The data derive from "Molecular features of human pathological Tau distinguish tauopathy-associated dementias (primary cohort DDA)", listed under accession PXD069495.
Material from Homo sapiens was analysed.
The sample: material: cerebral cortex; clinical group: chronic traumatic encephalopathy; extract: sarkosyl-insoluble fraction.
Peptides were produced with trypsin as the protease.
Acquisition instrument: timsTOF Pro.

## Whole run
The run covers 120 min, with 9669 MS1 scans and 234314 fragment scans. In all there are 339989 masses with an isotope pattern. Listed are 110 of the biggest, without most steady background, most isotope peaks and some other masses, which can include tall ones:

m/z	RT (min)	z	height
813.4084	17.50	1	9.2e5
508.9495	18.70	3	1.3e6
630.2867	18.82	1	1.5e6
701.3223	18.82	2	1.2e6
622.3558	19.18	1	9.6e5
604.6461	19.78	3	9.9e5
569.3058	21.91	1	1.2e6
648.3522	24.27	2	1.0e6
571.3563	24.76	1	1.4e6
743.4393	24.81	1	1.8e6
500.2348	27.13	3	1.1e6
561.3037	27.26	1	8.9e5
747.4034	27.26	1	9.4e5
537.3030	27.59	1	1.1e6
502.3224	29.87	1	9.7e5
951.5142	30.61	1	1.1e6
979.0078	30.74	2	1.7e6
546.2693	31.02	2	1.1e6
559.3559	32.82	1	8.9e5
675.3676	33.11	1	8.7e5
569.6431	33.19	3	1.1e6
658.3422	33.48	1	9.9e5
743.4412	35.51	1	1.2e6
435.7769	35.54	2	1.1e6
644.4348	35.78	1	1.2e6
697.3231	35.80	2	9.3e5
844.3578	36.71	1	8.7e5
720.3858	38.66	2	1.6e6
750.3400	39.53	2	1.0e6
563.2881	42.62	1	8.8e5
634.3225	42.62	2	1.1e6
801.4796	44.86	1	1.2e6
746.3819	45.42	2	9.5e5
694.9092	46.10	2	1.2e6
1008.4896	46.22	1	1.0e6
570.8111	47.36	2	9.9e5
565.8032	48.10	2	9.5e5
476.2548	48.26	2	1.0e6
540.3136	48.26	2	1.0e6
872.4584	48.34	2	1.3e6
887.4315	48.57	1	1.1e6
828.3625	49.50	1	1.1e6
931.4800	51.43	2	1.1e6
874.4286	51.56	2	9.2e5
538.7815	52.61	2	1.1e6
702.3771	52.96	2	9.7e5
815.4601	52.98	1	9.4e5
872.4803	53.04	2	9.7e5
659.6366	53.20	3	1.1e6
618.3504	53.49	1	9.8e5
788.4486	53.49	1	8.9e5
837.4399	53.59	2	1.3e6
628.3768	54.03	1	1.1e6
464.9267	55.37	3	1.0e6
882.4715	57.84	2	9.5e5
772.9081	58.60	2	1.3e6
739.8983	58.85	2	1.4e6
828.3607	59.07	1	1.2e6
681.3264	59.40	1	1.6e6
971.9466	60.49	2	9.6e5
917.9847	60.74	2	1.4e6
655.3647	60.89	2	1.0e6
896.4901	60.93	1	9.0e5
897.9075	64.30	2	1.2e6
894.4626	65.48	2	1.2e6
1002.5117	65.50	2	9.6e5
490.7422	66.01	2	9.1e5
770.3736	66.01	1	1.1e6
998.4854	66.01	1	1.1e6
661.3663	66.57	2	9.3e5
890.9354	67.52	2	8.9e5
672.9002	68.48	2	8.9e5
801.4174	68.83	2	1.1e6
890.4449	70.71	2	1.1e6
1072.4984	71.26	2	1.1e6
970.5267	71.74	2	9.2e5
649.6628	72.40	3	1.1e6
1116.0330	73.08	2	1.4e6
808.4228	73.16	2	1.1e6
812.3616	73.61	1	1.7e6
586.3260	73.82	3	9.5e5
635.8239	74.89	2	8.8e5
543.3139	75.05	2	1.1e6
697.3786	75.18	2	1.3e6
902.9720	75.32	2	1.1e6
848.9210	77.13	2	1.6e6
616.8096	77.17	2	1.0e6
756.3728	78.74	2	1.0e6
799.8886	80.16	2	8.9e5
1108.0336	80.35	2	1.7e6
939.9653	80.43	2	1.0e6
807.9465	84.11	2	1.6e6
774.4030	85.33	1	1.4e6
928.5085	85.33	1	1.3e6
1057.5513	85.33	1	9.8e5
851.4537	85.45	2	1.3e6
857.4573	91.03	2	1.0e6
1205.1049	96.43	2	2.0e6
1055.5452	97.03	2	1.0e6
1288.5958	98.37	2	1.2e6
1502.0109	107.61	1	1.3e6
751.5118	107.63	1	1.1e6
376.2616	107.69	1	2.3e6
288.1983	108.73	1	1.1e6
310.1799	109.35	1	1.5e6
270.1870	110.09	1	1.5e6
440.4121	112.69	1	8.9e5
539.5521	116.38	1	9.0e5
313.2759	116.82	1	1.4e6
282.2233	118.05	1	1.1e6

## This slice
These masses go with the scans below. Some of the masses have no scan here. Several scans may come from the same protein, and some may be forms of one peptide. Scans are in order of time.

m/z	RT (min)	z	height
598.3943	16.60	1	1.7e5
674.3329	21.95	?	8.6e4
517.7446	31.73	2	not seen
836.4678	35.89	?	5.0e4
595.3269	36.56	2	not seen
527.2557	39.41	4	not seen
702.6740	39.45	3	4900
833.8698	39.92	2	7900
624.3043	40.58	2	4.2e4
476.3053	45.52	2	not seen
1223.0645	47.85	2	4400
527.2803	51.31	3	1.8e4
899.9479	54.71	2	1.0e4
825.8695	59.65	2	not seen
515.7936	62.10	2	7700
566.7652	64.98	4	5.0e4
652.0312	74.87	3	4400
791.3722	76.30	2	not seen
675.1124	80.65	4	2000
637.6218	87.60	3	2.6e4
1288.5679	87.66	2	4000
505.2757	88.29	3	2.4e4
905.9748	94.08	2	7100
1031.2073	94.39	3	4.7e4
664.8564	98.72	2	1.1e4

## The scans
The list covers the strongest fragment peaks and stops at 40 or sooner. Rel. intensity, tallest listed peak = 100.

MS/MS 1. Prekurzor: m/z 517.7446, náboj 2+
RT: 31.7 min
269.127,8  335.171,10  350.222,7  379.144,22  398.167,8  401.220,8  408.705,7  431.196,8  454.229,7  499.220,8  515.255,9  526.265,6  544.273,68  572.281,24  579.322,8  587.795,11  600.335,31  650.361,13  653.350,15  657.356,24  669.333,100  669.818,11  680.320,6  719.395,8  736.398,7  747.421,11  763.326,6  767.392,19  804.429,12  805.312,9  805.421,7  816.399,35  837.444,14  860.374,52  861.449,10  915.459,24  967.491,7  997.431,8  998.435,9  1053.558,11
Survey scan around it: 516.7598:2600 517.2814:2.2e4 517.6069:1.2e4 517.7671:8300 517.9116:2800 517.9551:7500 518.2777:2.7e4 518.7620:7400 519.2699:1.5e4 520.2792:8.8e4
Fragment annotation:
| m/z | ion |
|---|---|
| 669.333 | y(6) |
| 860.374 | b(8) |
| 816.399 | y(7) |
| 572.281 | y(5) |
| 335.171 | y(6)^2+ |
| 515.255 | y(4) |
| 269.127 | PGN internal |
| 398.167 | GNPE internal |
| 401.220 | y(3) |
| 408.705 | y(7)^2+ |
Likeliest peptide: SMFPGNPER (almost certain, 99%)

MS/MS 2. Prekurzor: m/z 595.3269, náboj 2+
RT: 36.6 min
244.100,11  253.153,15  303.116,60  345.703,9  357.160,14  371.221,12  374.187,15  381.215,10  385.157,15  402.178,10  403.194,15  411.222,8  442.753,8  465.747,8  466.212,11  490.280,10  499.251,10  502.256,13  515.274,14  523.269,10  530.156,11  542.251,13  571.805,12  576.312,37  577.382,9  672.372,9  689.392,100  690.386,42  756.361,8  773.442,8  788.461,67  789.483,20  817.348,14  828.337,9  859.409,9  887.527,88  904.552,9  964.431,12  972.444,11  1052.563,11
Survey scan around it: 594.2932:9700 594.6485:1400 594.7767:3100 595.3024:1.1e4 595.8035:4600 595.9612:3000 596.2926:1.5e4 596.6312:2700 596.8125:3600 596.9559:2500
Fragment annotation:
| m/z | ion |
|---|---|
| 689.392 | y(6) |
| 887.527 | y(8) |
| 788.461 | y(7) |
| 303.116 | b(2) |
| 576.312 | y(5) |
| 385.157 | b(3)-NH3 |
| 374.187 | a(3) |
| 402.178 | b(3) |
| 672.372 | y(6)-NH3 |
Likeliest peptide: C(+71.04)QVVISSNLR (more likely than not, 80%)

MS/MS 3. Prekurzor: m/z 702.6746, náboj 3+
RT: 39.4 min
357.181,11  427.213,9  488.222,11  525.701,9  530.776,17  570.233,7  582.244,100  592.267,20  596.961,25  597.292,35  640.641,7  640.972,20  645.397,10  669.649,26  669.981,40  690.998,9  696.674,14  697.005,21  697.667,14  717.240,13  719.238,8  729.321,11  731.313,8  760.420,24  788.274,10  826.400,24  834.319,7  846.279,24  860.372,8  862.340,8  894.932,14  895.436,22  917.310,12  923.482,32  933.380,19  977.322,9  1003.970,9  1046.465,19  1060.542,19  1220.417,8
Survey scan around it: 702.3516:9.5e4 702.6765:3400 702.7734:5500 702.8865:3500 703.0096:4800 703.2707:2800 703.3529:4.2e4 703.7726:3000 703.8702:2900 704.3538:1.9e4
Fragment annotation:
| m/z | ion |
|---|---|
| 669.981 | y(16)^3+ isotope |
| 597.292 | y(14)^3+ isotope |
| 923.482 | y(7) |
| 669.649 | y(16)^3+ |
| 596.961 | y(14)^3+ |
| 826.400 | y(13)^2+ |
| 760.420 | y(6) |
| 895.436 | y(14)^2+ isotope |
| 697.005 | parent-NH3^3+ |
| 592.267 | b(10)^2+ |
| 1060.542 | y(8) |
| 1046.465 | b(9) |
| 933.380 | b(8) |
| 530.776 | y(8)^2+ |
| 696.674 | parent-H2O^3+ |
| 894.932 | y(14)^2+ |
| 645.397 | y(5) |
| 1003.970 | y(16)^2+ |
| 731.313 | b(12)^2+ |
| 862.340 | b(7) |
| 640.641 | y(15)^3+ |
| 570.233 | b(5) |
Likeliest peptide: VSMHDYEALHYDKEQLK (almost certain, 99%)

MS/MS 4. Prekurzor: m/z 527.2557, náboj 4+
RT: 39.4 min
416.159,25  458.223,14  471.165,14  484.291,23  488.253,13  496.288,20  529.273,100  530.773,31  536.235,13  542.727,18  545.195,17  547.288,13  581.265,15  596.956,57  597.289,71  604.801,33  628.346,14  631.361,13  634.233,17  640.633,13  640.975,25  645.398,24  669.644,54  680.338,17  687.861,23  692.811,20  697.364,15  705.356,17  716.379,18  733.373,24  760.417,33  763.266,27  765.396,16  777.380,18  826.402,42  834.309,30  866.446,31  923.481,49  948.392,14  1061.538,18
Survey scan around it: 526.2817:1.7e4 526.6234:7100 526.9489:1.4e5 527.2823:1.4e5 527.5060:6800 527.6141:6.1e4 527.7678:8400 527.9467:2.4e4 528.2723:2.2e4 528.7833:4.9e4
Same neutral mass as scan 3, in a different charge state and at about the same time. Shared peaks include that scan's y(6), y(7), y(8)^2+, y(13)^2+, y(14)^3+, y(15)^3+ and y(16)^3+.
Fragment annotation:
| m/z | ion |
|---|---|
| 597.289 | y(14)^3+ isotope |
| 596.956 | y(14)^3+ |
| 669.644 | y(16)^3+ |
| 923.481 | y(7) |
| 826.402 | y(13)^2+ |
| 760.417 | y(6) |
| 530.773 | y(8)^2+ |
| 545.195 | HDYE internal |
| 471.165 | SMHD internal |
| 536.235 | YDKE internal |
| 640.633 | y(15)^3+ |
Likeliest peptide: VSMHDYEALHYDKEQLK (almost certain, 99%)

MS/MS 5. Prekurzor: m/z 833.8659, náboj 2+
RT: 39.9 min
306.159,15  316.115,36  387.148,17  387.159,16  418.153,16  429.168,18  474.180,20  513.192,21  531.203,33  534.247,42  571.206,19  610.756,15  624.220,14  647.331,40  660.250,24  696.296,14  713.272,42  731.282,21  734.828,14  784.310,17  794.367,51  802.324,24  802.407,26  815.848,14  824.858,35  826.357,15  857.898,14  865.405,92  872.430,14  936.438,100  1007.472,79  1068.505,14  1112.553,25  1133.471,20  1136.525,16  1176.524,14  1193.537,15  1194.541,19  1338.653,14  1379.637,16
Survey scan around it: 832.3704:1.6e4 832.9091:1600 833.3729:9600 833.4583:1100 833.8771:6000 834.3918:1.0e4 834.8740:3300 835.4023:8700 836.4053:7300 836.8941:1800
Fragment annotation:
| m/z | ion |
|---|---|
| 936.438 | y(8) |
| 865.405 | y(7) |
| 1007.472 | y(9) |
| 794.367 | y(6) |
| 534.247 | y(4) |
| 713.272 | b(8)-H2O |
| 647.331 | y(5) |
| 316.115 | b(3) |
| 824.858 | parent-H2O^2+ |
| 531.203 | b(6) |
| 660.250 | b(7) |
| 802.324 | b(9) |
| 731.282 | b(8) |
| 513.192 | b(6)-H2O |
| 474.180 | b(5) |
| 1133.471 | b(12) |
| 1194.541 | y(11) isotope |
| 387.148 | b(4) |
| 784.310 | b(9)-H2O |
| 1136.525 | y(10) |
| 1193.537 | y(11) |
| 306.159 | y(2) |
| 1176.524 | y(11)-NH3 |
Likeliest peptide: AEDASGEAAAM(+15.99)LNNMR (almost certain, 99%)

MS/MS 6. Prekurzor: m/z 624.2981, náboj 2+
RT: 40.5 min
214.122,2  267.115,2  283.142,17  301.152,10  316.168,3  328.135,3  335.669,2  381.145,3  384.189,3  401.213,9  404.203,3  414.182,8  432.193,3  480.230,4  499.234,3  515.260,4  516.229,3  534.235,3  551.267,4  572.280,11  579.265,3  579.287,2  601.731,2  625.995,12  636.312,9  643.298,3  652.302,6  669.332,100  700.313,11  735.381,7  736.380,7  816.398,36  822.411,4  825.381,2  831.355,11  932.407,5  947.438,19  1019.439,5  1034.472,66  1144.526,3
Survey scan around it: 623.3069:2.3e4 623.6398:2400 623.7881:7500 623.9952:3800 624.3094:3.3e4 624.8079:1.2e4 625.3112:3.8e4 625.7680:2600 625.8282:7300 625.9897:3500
Compared with scan 1, this peptide measures about 213.11 Da heavier. Recurring here: scan 1's y(3), y(4), y(5), y(6) and y(7).
Fragment annotation:
| m/z | ion |
|---|---|
| 669.332 | y(6) |
| 1034.472 | y(9) |
| 816.398 | y(7) |
| 947.438 | y(8) |
| 283.142 | b(3)-H2O |
| 572.280 | y(5) |
| 301.152 | b(3) |
| 401.213 | y(3) |
| 414.182 | b(4)-H2O |
| 652.302 | y(6)-NH3 |
| 551.267 | a(5) |
| 515.260 | y(4) |
| 384.189 | y(3)-NH3 |
| 579.265 | b(5) |
| 432.193 | b(4) |
| 214.122 | b(2) |
Likeliest peptide: NVSMFPGNPER (almost certain, 99%)
Likely interfering peptide: DNSTMGYMMAK/2 at m/z 624.76, with y(4) 480.230, y(5) 643.298, y(6) 700.313, y(7) 831.355, y(8) 932.407, y(9) 1019.439

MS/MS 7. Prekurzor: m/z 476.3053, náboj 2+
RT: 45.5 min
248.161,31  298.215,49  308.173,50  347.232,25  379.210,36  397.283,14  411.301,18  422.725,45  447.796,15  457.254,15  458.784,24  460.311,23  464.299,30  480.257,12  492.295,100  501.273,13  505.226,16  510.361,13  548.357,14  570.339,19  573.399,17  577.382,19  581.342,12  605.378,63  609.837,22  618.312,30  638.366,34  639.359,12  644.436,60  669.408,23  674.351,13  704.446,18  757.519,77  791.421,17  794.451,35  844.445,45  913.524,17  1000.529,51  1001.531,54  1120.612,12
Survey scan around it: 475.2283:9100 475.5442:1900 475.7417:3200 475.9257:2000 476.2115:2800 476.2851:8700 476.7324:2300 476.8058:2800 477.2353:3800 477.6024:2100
Fragment annotation:
| m/z | ion |
|---|---|
| 492.295 | b(5) |
| 757.519 | y(7) |
| 605.378 | b(6) |
| 644.436 | y(6) |
| 308.173 | b(3) |
| 298.215 | LAL internal |
| 379.210 | b(4) |
| 248.161 | y(2) |
| 464.299 | a(5) |
| 347.232 | y(3) |
| 460.311 | y(4) |
| 577.382 | a(6) |
| 411.301 | LALL internal |
| 704.446 | b(7) |
| 573.399 | y(5) |
| 447.796 | y(8)^2+ |
| 397.283 | ALLV internal |
Likeliest peptide: GHLALLVTK (almost certain, 99%)

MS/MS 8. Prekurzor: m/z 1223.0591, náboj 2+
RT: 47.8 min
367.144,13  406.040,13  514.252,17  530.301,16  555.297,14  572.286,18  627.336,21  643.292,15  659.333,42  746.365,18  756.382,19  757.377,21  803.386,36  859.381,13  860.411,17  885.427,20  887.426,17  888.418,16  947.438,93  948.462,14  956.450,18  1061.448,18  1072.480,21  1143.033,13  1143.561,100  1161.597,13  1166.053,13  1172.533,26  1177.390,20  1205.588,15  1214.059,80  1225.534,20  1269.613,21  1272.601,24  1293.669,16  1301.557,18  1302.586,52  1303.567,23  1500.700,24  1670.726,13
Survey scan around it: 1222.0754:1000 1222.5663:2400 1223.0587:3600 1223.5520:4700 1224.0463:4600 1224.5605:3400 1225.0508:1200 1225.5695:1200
Fragment annotation:
| m/z | ion |
|---|---|
| 1143.561 | y(12) |
| 947.438 | y(10) |
| 1214.059 | parent-NH3^2+ |
| 659.333 | y(6) |
| 803.386 | y(8) |
| 1172.533 | b(11) |
| 1272.601 | y(13) |
| 627.336 | b(6) |
| 885.427 | b(8) |
| 756.382 | b(7) |
| 746.365 | y(7) |
| 572.286 | y(12)^2+ |
| 956.450 | b(9) |
| 1301.557 | b(12) |
| 860.411 | y(9) |
| 1670.726 | y(17)-H2O |
Likeliest peptide: IIVDDAEEADTEPVSGGSPSQAEK isolated at M+1 (about even, 50%)

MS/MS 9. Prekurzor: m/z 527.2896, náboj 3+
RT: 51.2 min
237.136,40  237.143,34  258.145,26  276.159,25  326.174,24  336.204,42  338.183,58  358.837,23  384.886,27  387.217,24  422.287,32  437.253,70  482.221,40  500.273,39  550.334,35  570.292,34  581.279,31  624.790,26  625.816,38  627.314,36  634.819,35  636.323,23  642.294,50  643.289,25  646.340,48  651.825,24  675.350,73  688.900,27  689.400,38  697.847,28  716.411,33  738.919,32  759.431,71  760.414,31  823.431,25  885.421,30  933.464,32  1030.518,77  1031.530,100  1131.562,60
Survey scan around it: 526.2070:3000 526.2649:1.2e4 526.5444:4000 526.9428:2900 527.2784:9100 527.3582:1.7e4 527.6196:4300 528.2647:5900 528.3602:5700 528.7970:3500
Fragment annotation:
| m/z | ion |
|---|---|
| 1031.530 | y(8) isotope |
| 1030.518 | y(8) |
| 675.350 | y(11)-H2O^2+ |
| 759.431 | y(6) |
| 437.253 | VVHT internal |
| 1131.562 | y(9) |
| 338.183 | VHT internal |
| 642.294 | PC(+71.04)IEQ internal |
| 646.340 | y(5) |
| 336.204 | VVH internal |
| 500.273 | y(4)-NH3 |
| 625.816 | y(10)-H2O^2+ |
| 550.334 | b(5) |
| 634.819 | y(10)^2+ |
| 933.464 | y(7) |
| 258.145 | y(2)-H2O |
| 276.159 | y(2) |
Likeliest peptide: IVVHTPC(+71.04)IEQLEK (almost certain, 99%)

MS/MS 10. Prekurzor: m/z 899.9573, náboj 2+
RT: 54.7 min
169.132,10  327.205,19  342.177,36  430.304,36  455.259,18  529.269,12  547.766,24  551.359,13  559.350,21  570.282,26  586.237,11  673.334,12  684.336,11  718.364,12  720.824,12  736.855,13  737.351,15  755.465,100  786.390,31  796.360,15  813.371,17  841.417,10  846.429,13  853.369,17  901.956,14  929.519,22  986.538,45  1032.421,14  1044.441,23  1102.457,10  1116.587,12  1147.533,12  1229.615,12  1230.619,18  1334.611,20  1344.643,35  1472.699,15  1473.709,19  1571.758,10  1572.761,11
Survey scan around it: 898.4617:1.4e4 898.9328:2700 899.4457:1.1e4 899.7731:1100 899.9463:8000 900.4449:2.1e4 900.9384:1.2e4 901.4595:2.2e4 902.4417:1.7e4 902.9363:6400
Fragment annotation:
| m/z | ion |
|---|---|
| 755.465 | y(7) |
| 986.538 | y(9) |
| 430.304 | y(4) |
| 1344.643 | y(12) |
| 786.390 | y(14)^2+ |
| 570.282 | b(5) |
| 1044.441 | b(9) |
| 929.519 | y(8) |
| 559.350 | y(5) |
| 327.205 | b(3) |
| 1473.709 | y(13) isotope |
| 1230.619 | y(11) isotope |
| 455.259 | b(4) |
| 853.369 | b(8)-NH3 |
| 813.371 | b(7) |
| 737.351 | y(13)^2+ isotope |
| 1472.699 | y(13) |
| 796.360 | b(7)-NH3 |
| 736.855 | y(13)^2+ |
| 1229.615 | y(11) |
| 1572.761 | y(14) isotope |
| 684.336 | b(6) |
| 1571.758 | y(14) |
| 841.417 | y(15)-H2O^2+ |
Likeliest peptide: VQVQDNEGC(+71.04)PVEALVK (almost certain, 99%)

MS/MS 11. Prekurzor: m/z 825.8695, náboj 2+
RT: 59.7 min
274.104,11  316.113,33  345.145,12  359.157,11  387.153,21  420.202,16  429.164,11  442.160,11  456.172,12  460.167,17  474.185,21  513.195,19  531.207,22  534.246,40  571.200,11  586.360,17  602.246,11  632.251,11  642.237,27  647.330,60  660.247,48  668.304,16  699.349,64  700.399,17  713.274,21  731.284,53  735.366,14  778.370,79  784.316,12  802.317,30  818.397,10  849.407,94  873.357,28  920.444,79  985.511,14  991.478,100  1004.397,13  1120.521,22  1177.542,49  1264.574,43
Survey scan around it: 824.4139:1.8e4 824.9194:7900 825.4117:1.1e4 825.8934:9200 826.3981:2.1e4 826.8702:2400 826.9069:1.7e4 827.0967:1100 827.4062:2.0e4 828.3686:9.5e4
Compared with scan 5, this peptide measures about 15.99 Da lighter. The peaks in common include that scan's b(4), b(5), b(6), b(7), b(8), b(9), y(4) and y(5). Shifted by that mass: scan 5's y(6) to 778.370, y(7) to 849.407, y(8) to 920.444, y(9) to 991.478, y(10) to 1120.521.
Fragment annotation:
| m/z | ion |
|---|---|
| 991.478 | y(9) |
| 849.407 | y(7) |
| 778.370 | y(6) |
| 920.444 | y(8) |
| 647.330 | y(5) |
| 731.284 | b(8) |
| 1177.542 | y(11) |
| 660.247 | b(7) |
| 1264.574 | y(12) |
| 534.246 | y(4) |
| 316.113 | b(3) |
| 802.317 | b(9) |
| 873.357 | b(10) |
| 642.237 | b(7)-H2O |
| 1120.521 | y(10) |
| 531.207 | b(6) |
| 387.153 | b(4) |
| 713.274 | b(8)-H2O |
| 474.185 | b(5) |
| 513.195 | b(6)-H2O |
| 668.304 | y(13)^2+ |
| 420.202 | y(3) |
| 1004.397 | b(11) |
| 784.316 | b(9)-H2O |
| 456.172 | b(5)-H2O |
| 359.157 | a(4) |
| 274.104 | DAS internal |
| 632.251 | a(7) |
Likeliest peptide: AEDASGEAAAMLNNMR (almost certain, 99%)

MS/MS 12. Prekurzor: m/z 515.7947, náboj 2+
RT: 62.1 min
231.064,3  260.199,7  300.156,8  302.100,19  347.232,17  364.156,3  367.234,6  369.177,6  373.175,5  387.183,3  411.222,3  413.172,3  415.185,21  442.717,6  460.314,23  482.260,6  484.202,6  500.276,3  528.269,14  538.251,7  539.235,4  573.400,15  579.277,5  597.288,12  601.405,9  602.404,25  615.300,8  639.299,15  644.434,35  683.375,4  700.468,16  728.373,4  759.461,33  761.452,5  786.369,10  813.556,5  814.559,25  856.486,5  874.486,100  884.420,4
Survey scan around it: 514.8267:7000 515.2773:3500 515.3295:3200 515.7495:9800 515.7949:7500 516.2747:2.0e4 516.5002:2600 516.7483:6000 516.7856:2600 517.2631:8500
Fragment annotation:
| m/z | ion |
|---|---|
| 874.486 | y(8) |
| 644.434 | y(6) |
| 759.461 | y(7) |
| 460.314 | y(4) |
| 415.185 | DDAL internal |
| 302.100 | DDA internal |
| 347.232 | y(3) |
| 573.400 | y(5) |
| 300.156 | DAL internal |
| 260.199 | y(2) |
| 856.486 | y(8)-H2O |
| 231.064 | DD internal |
Likeliest peptide: GVDDALLSLK (almost certain, 99%)

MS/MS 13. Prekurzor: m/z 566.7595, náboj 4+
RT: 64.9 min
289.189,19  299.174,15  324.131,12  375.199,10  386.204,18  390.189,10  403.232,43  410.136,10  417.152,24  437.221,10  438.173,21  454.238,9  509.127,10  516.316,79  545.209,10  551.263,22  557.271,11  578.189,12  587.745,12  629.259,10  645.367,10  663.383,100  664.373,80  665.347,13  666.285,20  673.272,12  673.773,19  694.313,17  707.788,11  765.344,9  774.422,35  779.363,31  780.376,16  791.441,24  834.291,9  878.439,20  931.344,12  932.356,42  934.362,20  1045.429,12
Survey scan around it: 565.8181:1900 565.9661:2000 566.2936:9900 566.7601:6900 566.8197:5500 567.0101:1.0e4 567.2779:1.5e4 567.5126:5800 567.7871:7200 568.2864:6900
Fragment annotation: none
Likeliest peptide: unidentified

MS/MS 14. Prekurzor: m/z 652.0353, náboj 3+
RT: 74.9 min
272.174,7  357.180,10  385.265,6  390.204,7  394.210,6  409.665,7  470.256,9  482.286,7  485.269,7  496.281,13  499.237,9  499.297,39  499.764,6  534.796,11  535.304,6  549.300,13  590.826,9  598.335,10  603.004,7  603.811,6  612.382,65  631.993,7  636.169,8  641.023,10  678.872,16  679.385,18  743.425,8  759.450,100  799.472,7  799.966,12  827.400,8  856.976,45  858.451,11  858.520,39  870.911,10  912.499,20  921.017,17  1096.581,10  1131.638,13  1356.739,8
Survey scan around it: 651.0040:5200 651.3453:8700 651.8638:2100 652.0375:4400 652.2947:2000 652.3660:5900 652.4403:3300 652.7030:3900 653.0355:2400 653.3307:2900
Fragment annotation:
| m/z | ion |
|---|---|
| 759.450 | y(6) |
| 612.382 | y(5) |
| 856.976 | y(14)^2+ |
| 858.520 | y(7) |
| 499.297 | y(4) |
| 912.499 | y(15)-NH3^2+ |
| 921.017 | y(15)^2+ |
| 678.872 | y(11)^2+ |
| 1131.638 | y(9) |
| 1096.581 | b(9) |
| 598.335 | b(10)^2+ |
| 357.180 | b(3) |
| 499.237 | PQC(+71.04)V internal |
| 470.256 | b(4) |
| 1356.739 | y(11) |
| 272.174 | y(2) |
| 799.472 | y(13)^2+ |
| 485.269 | QDLK internal |
Likeliest peptide: IQDLKPQC(+71.04)VVFLNIPR (almost certain, 99%)

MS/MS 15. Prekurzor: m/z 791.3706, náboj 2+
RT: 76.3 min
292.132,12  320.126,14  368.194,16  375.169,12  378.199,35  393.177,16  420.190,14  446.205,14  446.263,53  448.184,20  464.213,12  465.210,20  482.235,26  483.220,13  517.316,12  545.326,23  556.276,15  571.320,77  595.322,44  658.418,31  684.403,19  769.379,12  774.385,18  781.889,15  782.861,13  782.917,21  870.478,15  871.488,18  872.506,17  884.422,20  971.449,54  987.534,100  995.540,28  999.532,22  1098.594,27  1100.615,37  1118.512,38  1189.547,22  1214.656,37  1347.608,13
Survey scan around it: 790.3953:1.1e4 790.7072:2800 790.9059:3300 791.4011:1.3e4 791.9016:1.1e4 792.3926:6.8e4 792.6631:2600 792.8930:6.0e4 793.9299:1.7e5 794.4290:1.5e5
Fragment annotation:
| m/z | ion |
|---|---|
| 971.449 | y(9) |
| 1118.512 | y(10) |
| 378.199 | y(4) |
| 1189.547 | y(11) |
| 884.422 | y(8) |
| 393.177 | b(4) |
| 446.205 | b(5)-H2O |
| 1347.608 | y(13) |
| 782.861 | parent-NH3^2+ |
| 292.132 | b(3) |
| 769.379 | y(7) |
| 464.213 | b(5) |
| 375.169 | b(4)-H2O |
Likeliest peptide: YAGTAFSDFLMGSSK (almost certain, 99%)

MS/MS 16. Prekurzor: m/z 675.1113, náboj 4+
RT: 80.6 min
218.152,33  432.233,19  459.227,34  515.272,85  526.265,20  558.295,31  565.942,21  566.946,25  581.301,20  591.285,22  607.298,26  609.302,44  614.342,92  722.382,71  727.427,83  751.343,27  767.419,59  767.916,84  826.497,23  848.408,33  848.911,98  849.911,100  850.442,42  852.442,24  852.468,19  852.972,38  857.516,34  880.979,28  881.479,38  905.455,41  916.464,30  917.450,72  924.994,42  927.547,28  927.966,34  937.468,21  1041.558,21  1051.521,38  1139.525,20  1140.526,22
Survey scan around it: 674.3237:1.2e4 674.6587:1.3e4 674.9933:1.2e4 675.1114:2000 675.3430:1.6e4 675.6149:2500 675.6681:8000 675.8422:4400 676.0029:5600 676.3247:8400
Fragment annotation:
| m/z | ion |
|---|---|
| 614.342 | y(5) |
| 515.272 | y(4) |
| 767.916 | y(14)^2+ isotope |
| 727.427 | y(6) |
| 722.382 | b(7) |
| 767.419 | y(14)^2+ |
| 609.302 | b(6) |
| 850.442 | b(8) |
| 881.479 | y(17)^2+ isotope |
| 852.972 | y(16)^2+ isotope |
| 1051.521 | b(11) |
| 927.966 | b(19)-NH3^2+ |
| 927.547 | y(8) |
| 880.979 | y(17)^2+ |
| 826.497 | y(7) |
| 591.285 | b(6)-H2O |
| 937.468 | b(9) |
| 526.265 | b(11)^2+ |
| 581.301 | a(6) |
| 852.468 | y(16)^2+ |
Likeliest peptide: DGVSHLIQSGGLGGLQHNTVLVGWPR (highly likely, 90%)

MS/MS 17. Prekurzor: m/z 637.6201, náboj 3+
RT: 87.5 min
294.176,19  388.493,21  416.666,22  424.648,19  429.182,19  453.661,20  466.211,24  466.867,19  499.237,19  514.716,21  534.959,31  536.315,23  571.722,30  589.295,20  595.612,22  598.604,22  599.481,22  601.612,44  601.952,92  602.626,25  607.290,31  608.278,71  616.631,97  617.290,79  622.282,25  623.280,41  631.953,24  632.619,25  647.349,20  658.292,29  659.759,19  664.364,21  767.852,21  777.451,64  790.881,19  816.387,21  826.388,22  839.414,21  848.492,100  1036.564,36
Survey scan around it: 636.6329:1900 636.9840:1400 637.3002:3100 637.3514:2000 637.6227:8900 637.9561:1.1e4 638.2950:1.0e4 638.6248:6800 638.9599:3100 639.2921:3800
Fragment annotation: none
Likeliest peptide: no reliable match

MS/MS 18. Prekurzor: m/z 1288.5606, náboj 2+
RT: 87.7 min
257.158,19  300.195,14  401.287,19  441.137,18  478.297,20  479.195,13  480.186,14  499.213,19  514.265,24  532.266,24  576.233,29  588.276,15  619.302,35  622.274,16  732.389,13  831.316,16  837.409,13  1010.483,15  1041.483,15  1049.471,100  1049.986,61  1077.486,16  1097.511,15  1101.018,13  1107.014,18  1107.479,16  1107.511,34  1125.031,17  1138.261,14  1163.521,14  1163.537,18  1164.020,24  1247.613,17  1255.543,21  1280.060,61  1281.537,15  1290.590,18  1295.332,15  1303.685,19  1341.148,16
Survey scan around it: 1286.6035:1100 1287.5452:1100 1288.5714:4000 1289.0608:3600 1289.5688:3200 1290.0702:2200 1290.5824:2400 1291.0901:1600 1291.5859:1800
Fragment annotation:
| m/z | ion |
|---|---|
| 1049.471 | y(17)^2+ |
| 1280.060 | parent-NH3^2+ |
| 619.302 | y(5) |
| 576.233 | b(5) |
| 532.266 | y(4) |
| 514.265 | y(4)-H2O |
| 1164.020 | y(19)^2+ isotope |
| 1010.483 | y(8) |
| 1097.511 | y(9) |
| 1163.521 | y(19)^2+ |
| 732.389 | y(6) |
| 479.195 | b(4) |
Likeliest peptide: SYNNPPC(+71.04)EENLFSDYISEVER (highly likely, 90%)

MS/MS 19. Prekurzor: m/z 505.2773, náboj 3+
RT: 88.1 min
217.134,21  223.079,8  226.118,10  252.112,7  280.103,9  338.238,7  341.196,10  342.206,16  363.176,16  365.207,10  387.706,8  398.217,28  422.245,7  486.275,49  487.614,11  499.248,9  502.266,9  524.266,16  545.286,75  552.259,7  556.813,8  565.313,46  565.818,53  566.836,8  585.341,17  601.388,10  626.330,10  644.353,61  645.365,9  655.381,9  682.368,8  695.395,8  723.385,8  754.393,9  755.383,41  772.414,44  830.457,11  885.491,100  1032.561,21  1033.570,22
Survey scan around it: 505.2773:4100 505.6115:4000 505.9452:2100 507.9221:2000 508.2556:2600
Fragment annotation:
| m/z | ion |
|---|---|
| 885.491 | y(8) |
| 545.286 | y(5) |
| 644.353 | y(6) |
| 565.818 | y(10)^2+ isotope |
| 486.275 | PFLQ internal |
| 565.313 | y(10)^2+ |
| 772.414 | y(7) |
| 755.383 | y(7)-NH3 |
| 398.217 | y(4) |
| 1033.570 | y(9) isotope |
| 1032.561 | y(9) |
| 585.341 | PFLQV internal |
| 341.196 | y(3) |
| 252.112 | GHG internal |
Likeliest peptide: DGIVPFLQVFGHGK (almost certain, 99%)

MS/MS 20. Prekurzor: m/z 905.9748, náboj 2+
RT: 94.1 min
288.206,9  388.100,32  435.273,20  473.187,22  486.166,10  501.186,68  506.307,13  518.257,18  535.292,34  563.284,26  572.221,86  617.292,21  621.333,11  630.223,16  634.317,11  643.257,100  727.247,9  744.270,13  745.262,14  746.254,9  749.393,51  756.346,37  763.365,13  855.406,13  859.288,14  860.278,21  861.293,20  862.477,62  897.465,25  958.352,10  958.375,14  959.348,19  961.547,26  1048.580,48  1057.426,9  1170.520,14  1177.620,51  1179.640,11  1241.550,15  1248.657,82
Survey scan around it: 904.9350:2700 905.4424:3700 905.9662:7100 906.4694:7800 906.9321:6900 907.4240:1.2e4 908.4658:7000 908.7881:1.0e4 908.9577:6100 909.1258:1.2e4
Fragment annotation:
| m/z | ion |
|---|---|
| 1248.657 | y(11) |
| 862.477 | y(7) |
| 749.393 | y(6) |
| 1177.620 | y(10) |
| 1048.580 | y(9) |
| 563.284 | b(5) |
| 961.547 | y(8) |
| 897.465 | parent-NH3^2+ |
| 617.292 | b(6)-NH3 |
| 435.273 | y(3) |
| 506.307 | y(4) |
| 763.365 | b(7) |
| 634.317 | b(6) |
| 621.333 | y(5) |
| 288.206 | y(2) |
Likeliest peptide: YATNLAESVLQDAFIR (almost certain, 99%)

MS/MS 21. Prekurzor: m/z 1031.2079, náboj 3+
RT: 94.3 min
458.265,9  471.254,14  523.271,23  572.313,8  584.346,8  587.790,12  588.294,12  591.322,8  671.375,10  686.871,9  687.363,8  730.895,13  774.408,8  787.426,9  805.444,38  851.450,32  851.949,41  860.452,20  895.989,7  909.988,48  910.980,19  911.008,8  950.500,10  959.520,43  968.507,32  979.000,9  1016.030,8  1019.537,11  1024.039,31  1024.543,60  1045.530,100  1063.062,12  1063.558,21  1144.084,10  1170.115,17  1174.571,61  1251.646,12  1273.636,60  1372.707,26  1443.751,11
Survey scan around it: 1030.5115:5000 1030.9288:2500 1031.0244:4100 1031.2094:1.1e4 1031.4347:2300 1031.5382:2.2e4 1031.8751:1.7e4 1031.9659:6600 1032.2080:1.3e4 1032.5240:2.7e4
Fragment annotation: none
Likeliest peptide: none found

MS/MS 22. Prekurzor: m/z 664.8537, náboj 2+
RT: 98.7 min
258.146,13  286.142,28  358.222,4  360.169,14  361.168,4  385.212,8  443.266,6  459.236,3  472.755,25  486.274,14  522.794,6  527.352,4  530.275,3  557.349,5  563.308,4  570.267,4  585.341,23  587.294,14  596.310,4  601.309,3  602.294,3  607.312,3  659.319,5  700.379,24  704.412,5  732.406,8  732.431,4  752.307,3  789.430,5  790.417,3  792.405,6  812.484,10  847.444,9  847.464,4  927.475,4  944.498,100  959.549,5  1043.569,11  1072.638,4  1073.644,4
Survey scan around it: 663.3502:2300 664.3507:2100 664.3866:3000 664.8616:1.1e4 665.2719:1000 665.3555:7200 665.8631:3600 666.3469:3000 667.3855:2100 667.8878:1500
Relative to scan 19, the neutral mass is about 185.12 Da lighter. Shifted by that mass: scan 19's y(5) to 360.169 (y(3) here), y(6) to 459.236 (y(4) here), y(7) to 587.294 (y(5) here), y(8) to 700.379 (y(6) here), y(9) to 847.444 (y(7) here).
Fragment annotation:
| m/z | ion |
|---|---|
| 944.498 | y(8) |
| 286.142 | b(3) |
| 472.755 | y(8)^2+ |
| 700.379 | y(6) |
| 585.341 | PFLQV internal |
| 587.294 | y(5) |
| 360.169 | y(3) |
| 486.274 | PFLQ internal |
| 258.146 | a(3) |
| 1043.569 | y(9) |
| 847.444 | y(7) |
| 385.212 | b(4) |
| 732.406 | PFLQVF internal |
| 570.267 | y(5)-NH3 |
| 927.475 | y(8)-NH3 |
| 459.236 | y(4) |
Likeliest peptide: DGIVPFLQVFGH (almost certain, 99%)

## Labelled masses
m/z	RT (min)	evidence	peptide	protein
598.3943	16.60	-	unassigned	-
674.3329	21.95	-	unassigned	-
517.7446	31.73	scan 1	SMFPGNPER	SLC12A5
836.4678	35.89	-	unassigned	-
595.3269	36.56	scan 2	C(+71.04)QVVISSNLR (uncertain)	SLC12A5, if the peptide is right
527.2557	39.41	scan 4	VSMHDYEALHYDKEQLK	DGKZ
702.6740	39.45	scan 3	VSMHDYEALHYDKEQLK	DGKZ
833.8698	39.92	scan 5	AEDASGEAAAM(+15.99)LNNMR	SLC12A5
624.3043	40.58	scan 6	NVSMFPGNPER	SLC12A5
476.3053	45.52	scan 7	GHLALLVTK	SLC12A5
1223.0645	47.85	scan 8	IIVDDAEEADTEPVSGGSPSQAEK isolated at M+1 (only a guess)	SPHKAP, if the peptide is right
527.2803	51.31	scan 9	IVVHTPC(+71.04)IEQLEK	DGKZ
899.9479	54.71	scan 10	VQVQDNEGC(+71.04)PVEALVK	FLNA
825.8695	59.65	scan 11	AEDASGEAAAMLNNMR	SLC12A5
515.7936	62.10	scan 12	GVDDALLSLK	GRIN2B
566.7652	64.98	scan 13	unassigned	-
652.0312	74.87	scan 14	IQDLKPQC(+71.04)VVFLNIPR	DGKZ
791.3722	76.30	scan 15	YAGTAFSDFLMGSSK	DGKZ
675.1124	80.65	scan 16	DGVSHLIQSGGLGGLQHNTVLVGWPR	SLC12A5
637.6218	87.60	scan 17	unassigned	-
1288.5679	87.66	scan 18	SYNNPPC(+71.04)EENLFSDYISEVER	GRIN2B
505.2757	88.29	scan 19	DGIVPFLQVFGHGK	SLC12A5 (or a close relative)
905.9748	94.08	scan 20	YATNLAESVLQDAFIR	SPHKAP
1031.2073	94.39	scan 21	unassigned	-
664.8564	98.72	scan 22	DGIVPFLQVFGH	SLC12A5 (or a close relative)

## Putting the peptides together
- Scans 1, 5, 6, 7, 11, 16, 19 and 22: 7 peptides of Solute carrier family 12 member 5 (SLC12A5, Q9H2X9). These scans cover residues 239-254, 539-552, 775-800 and 824-843 of its 1139 residues. 2 of the peptides could also come from a close relative. Scan 2 may belong here too.
- Scans 3, 4, 9, 14 and 15: 4 peptides of Diacylglycerol kinase zeta (DGKZ, Q13574). These scans cover residues 135-147, 484-498, 517-532 and 651-667 of its 928 residues.
- Scans 12 and 18: 2 peptides of Glutamate receptor ionotropic, NMDA 2B (GRIN2B, Q13224). These scans cover residues 713-722 and 948-968 of its 1484 residues.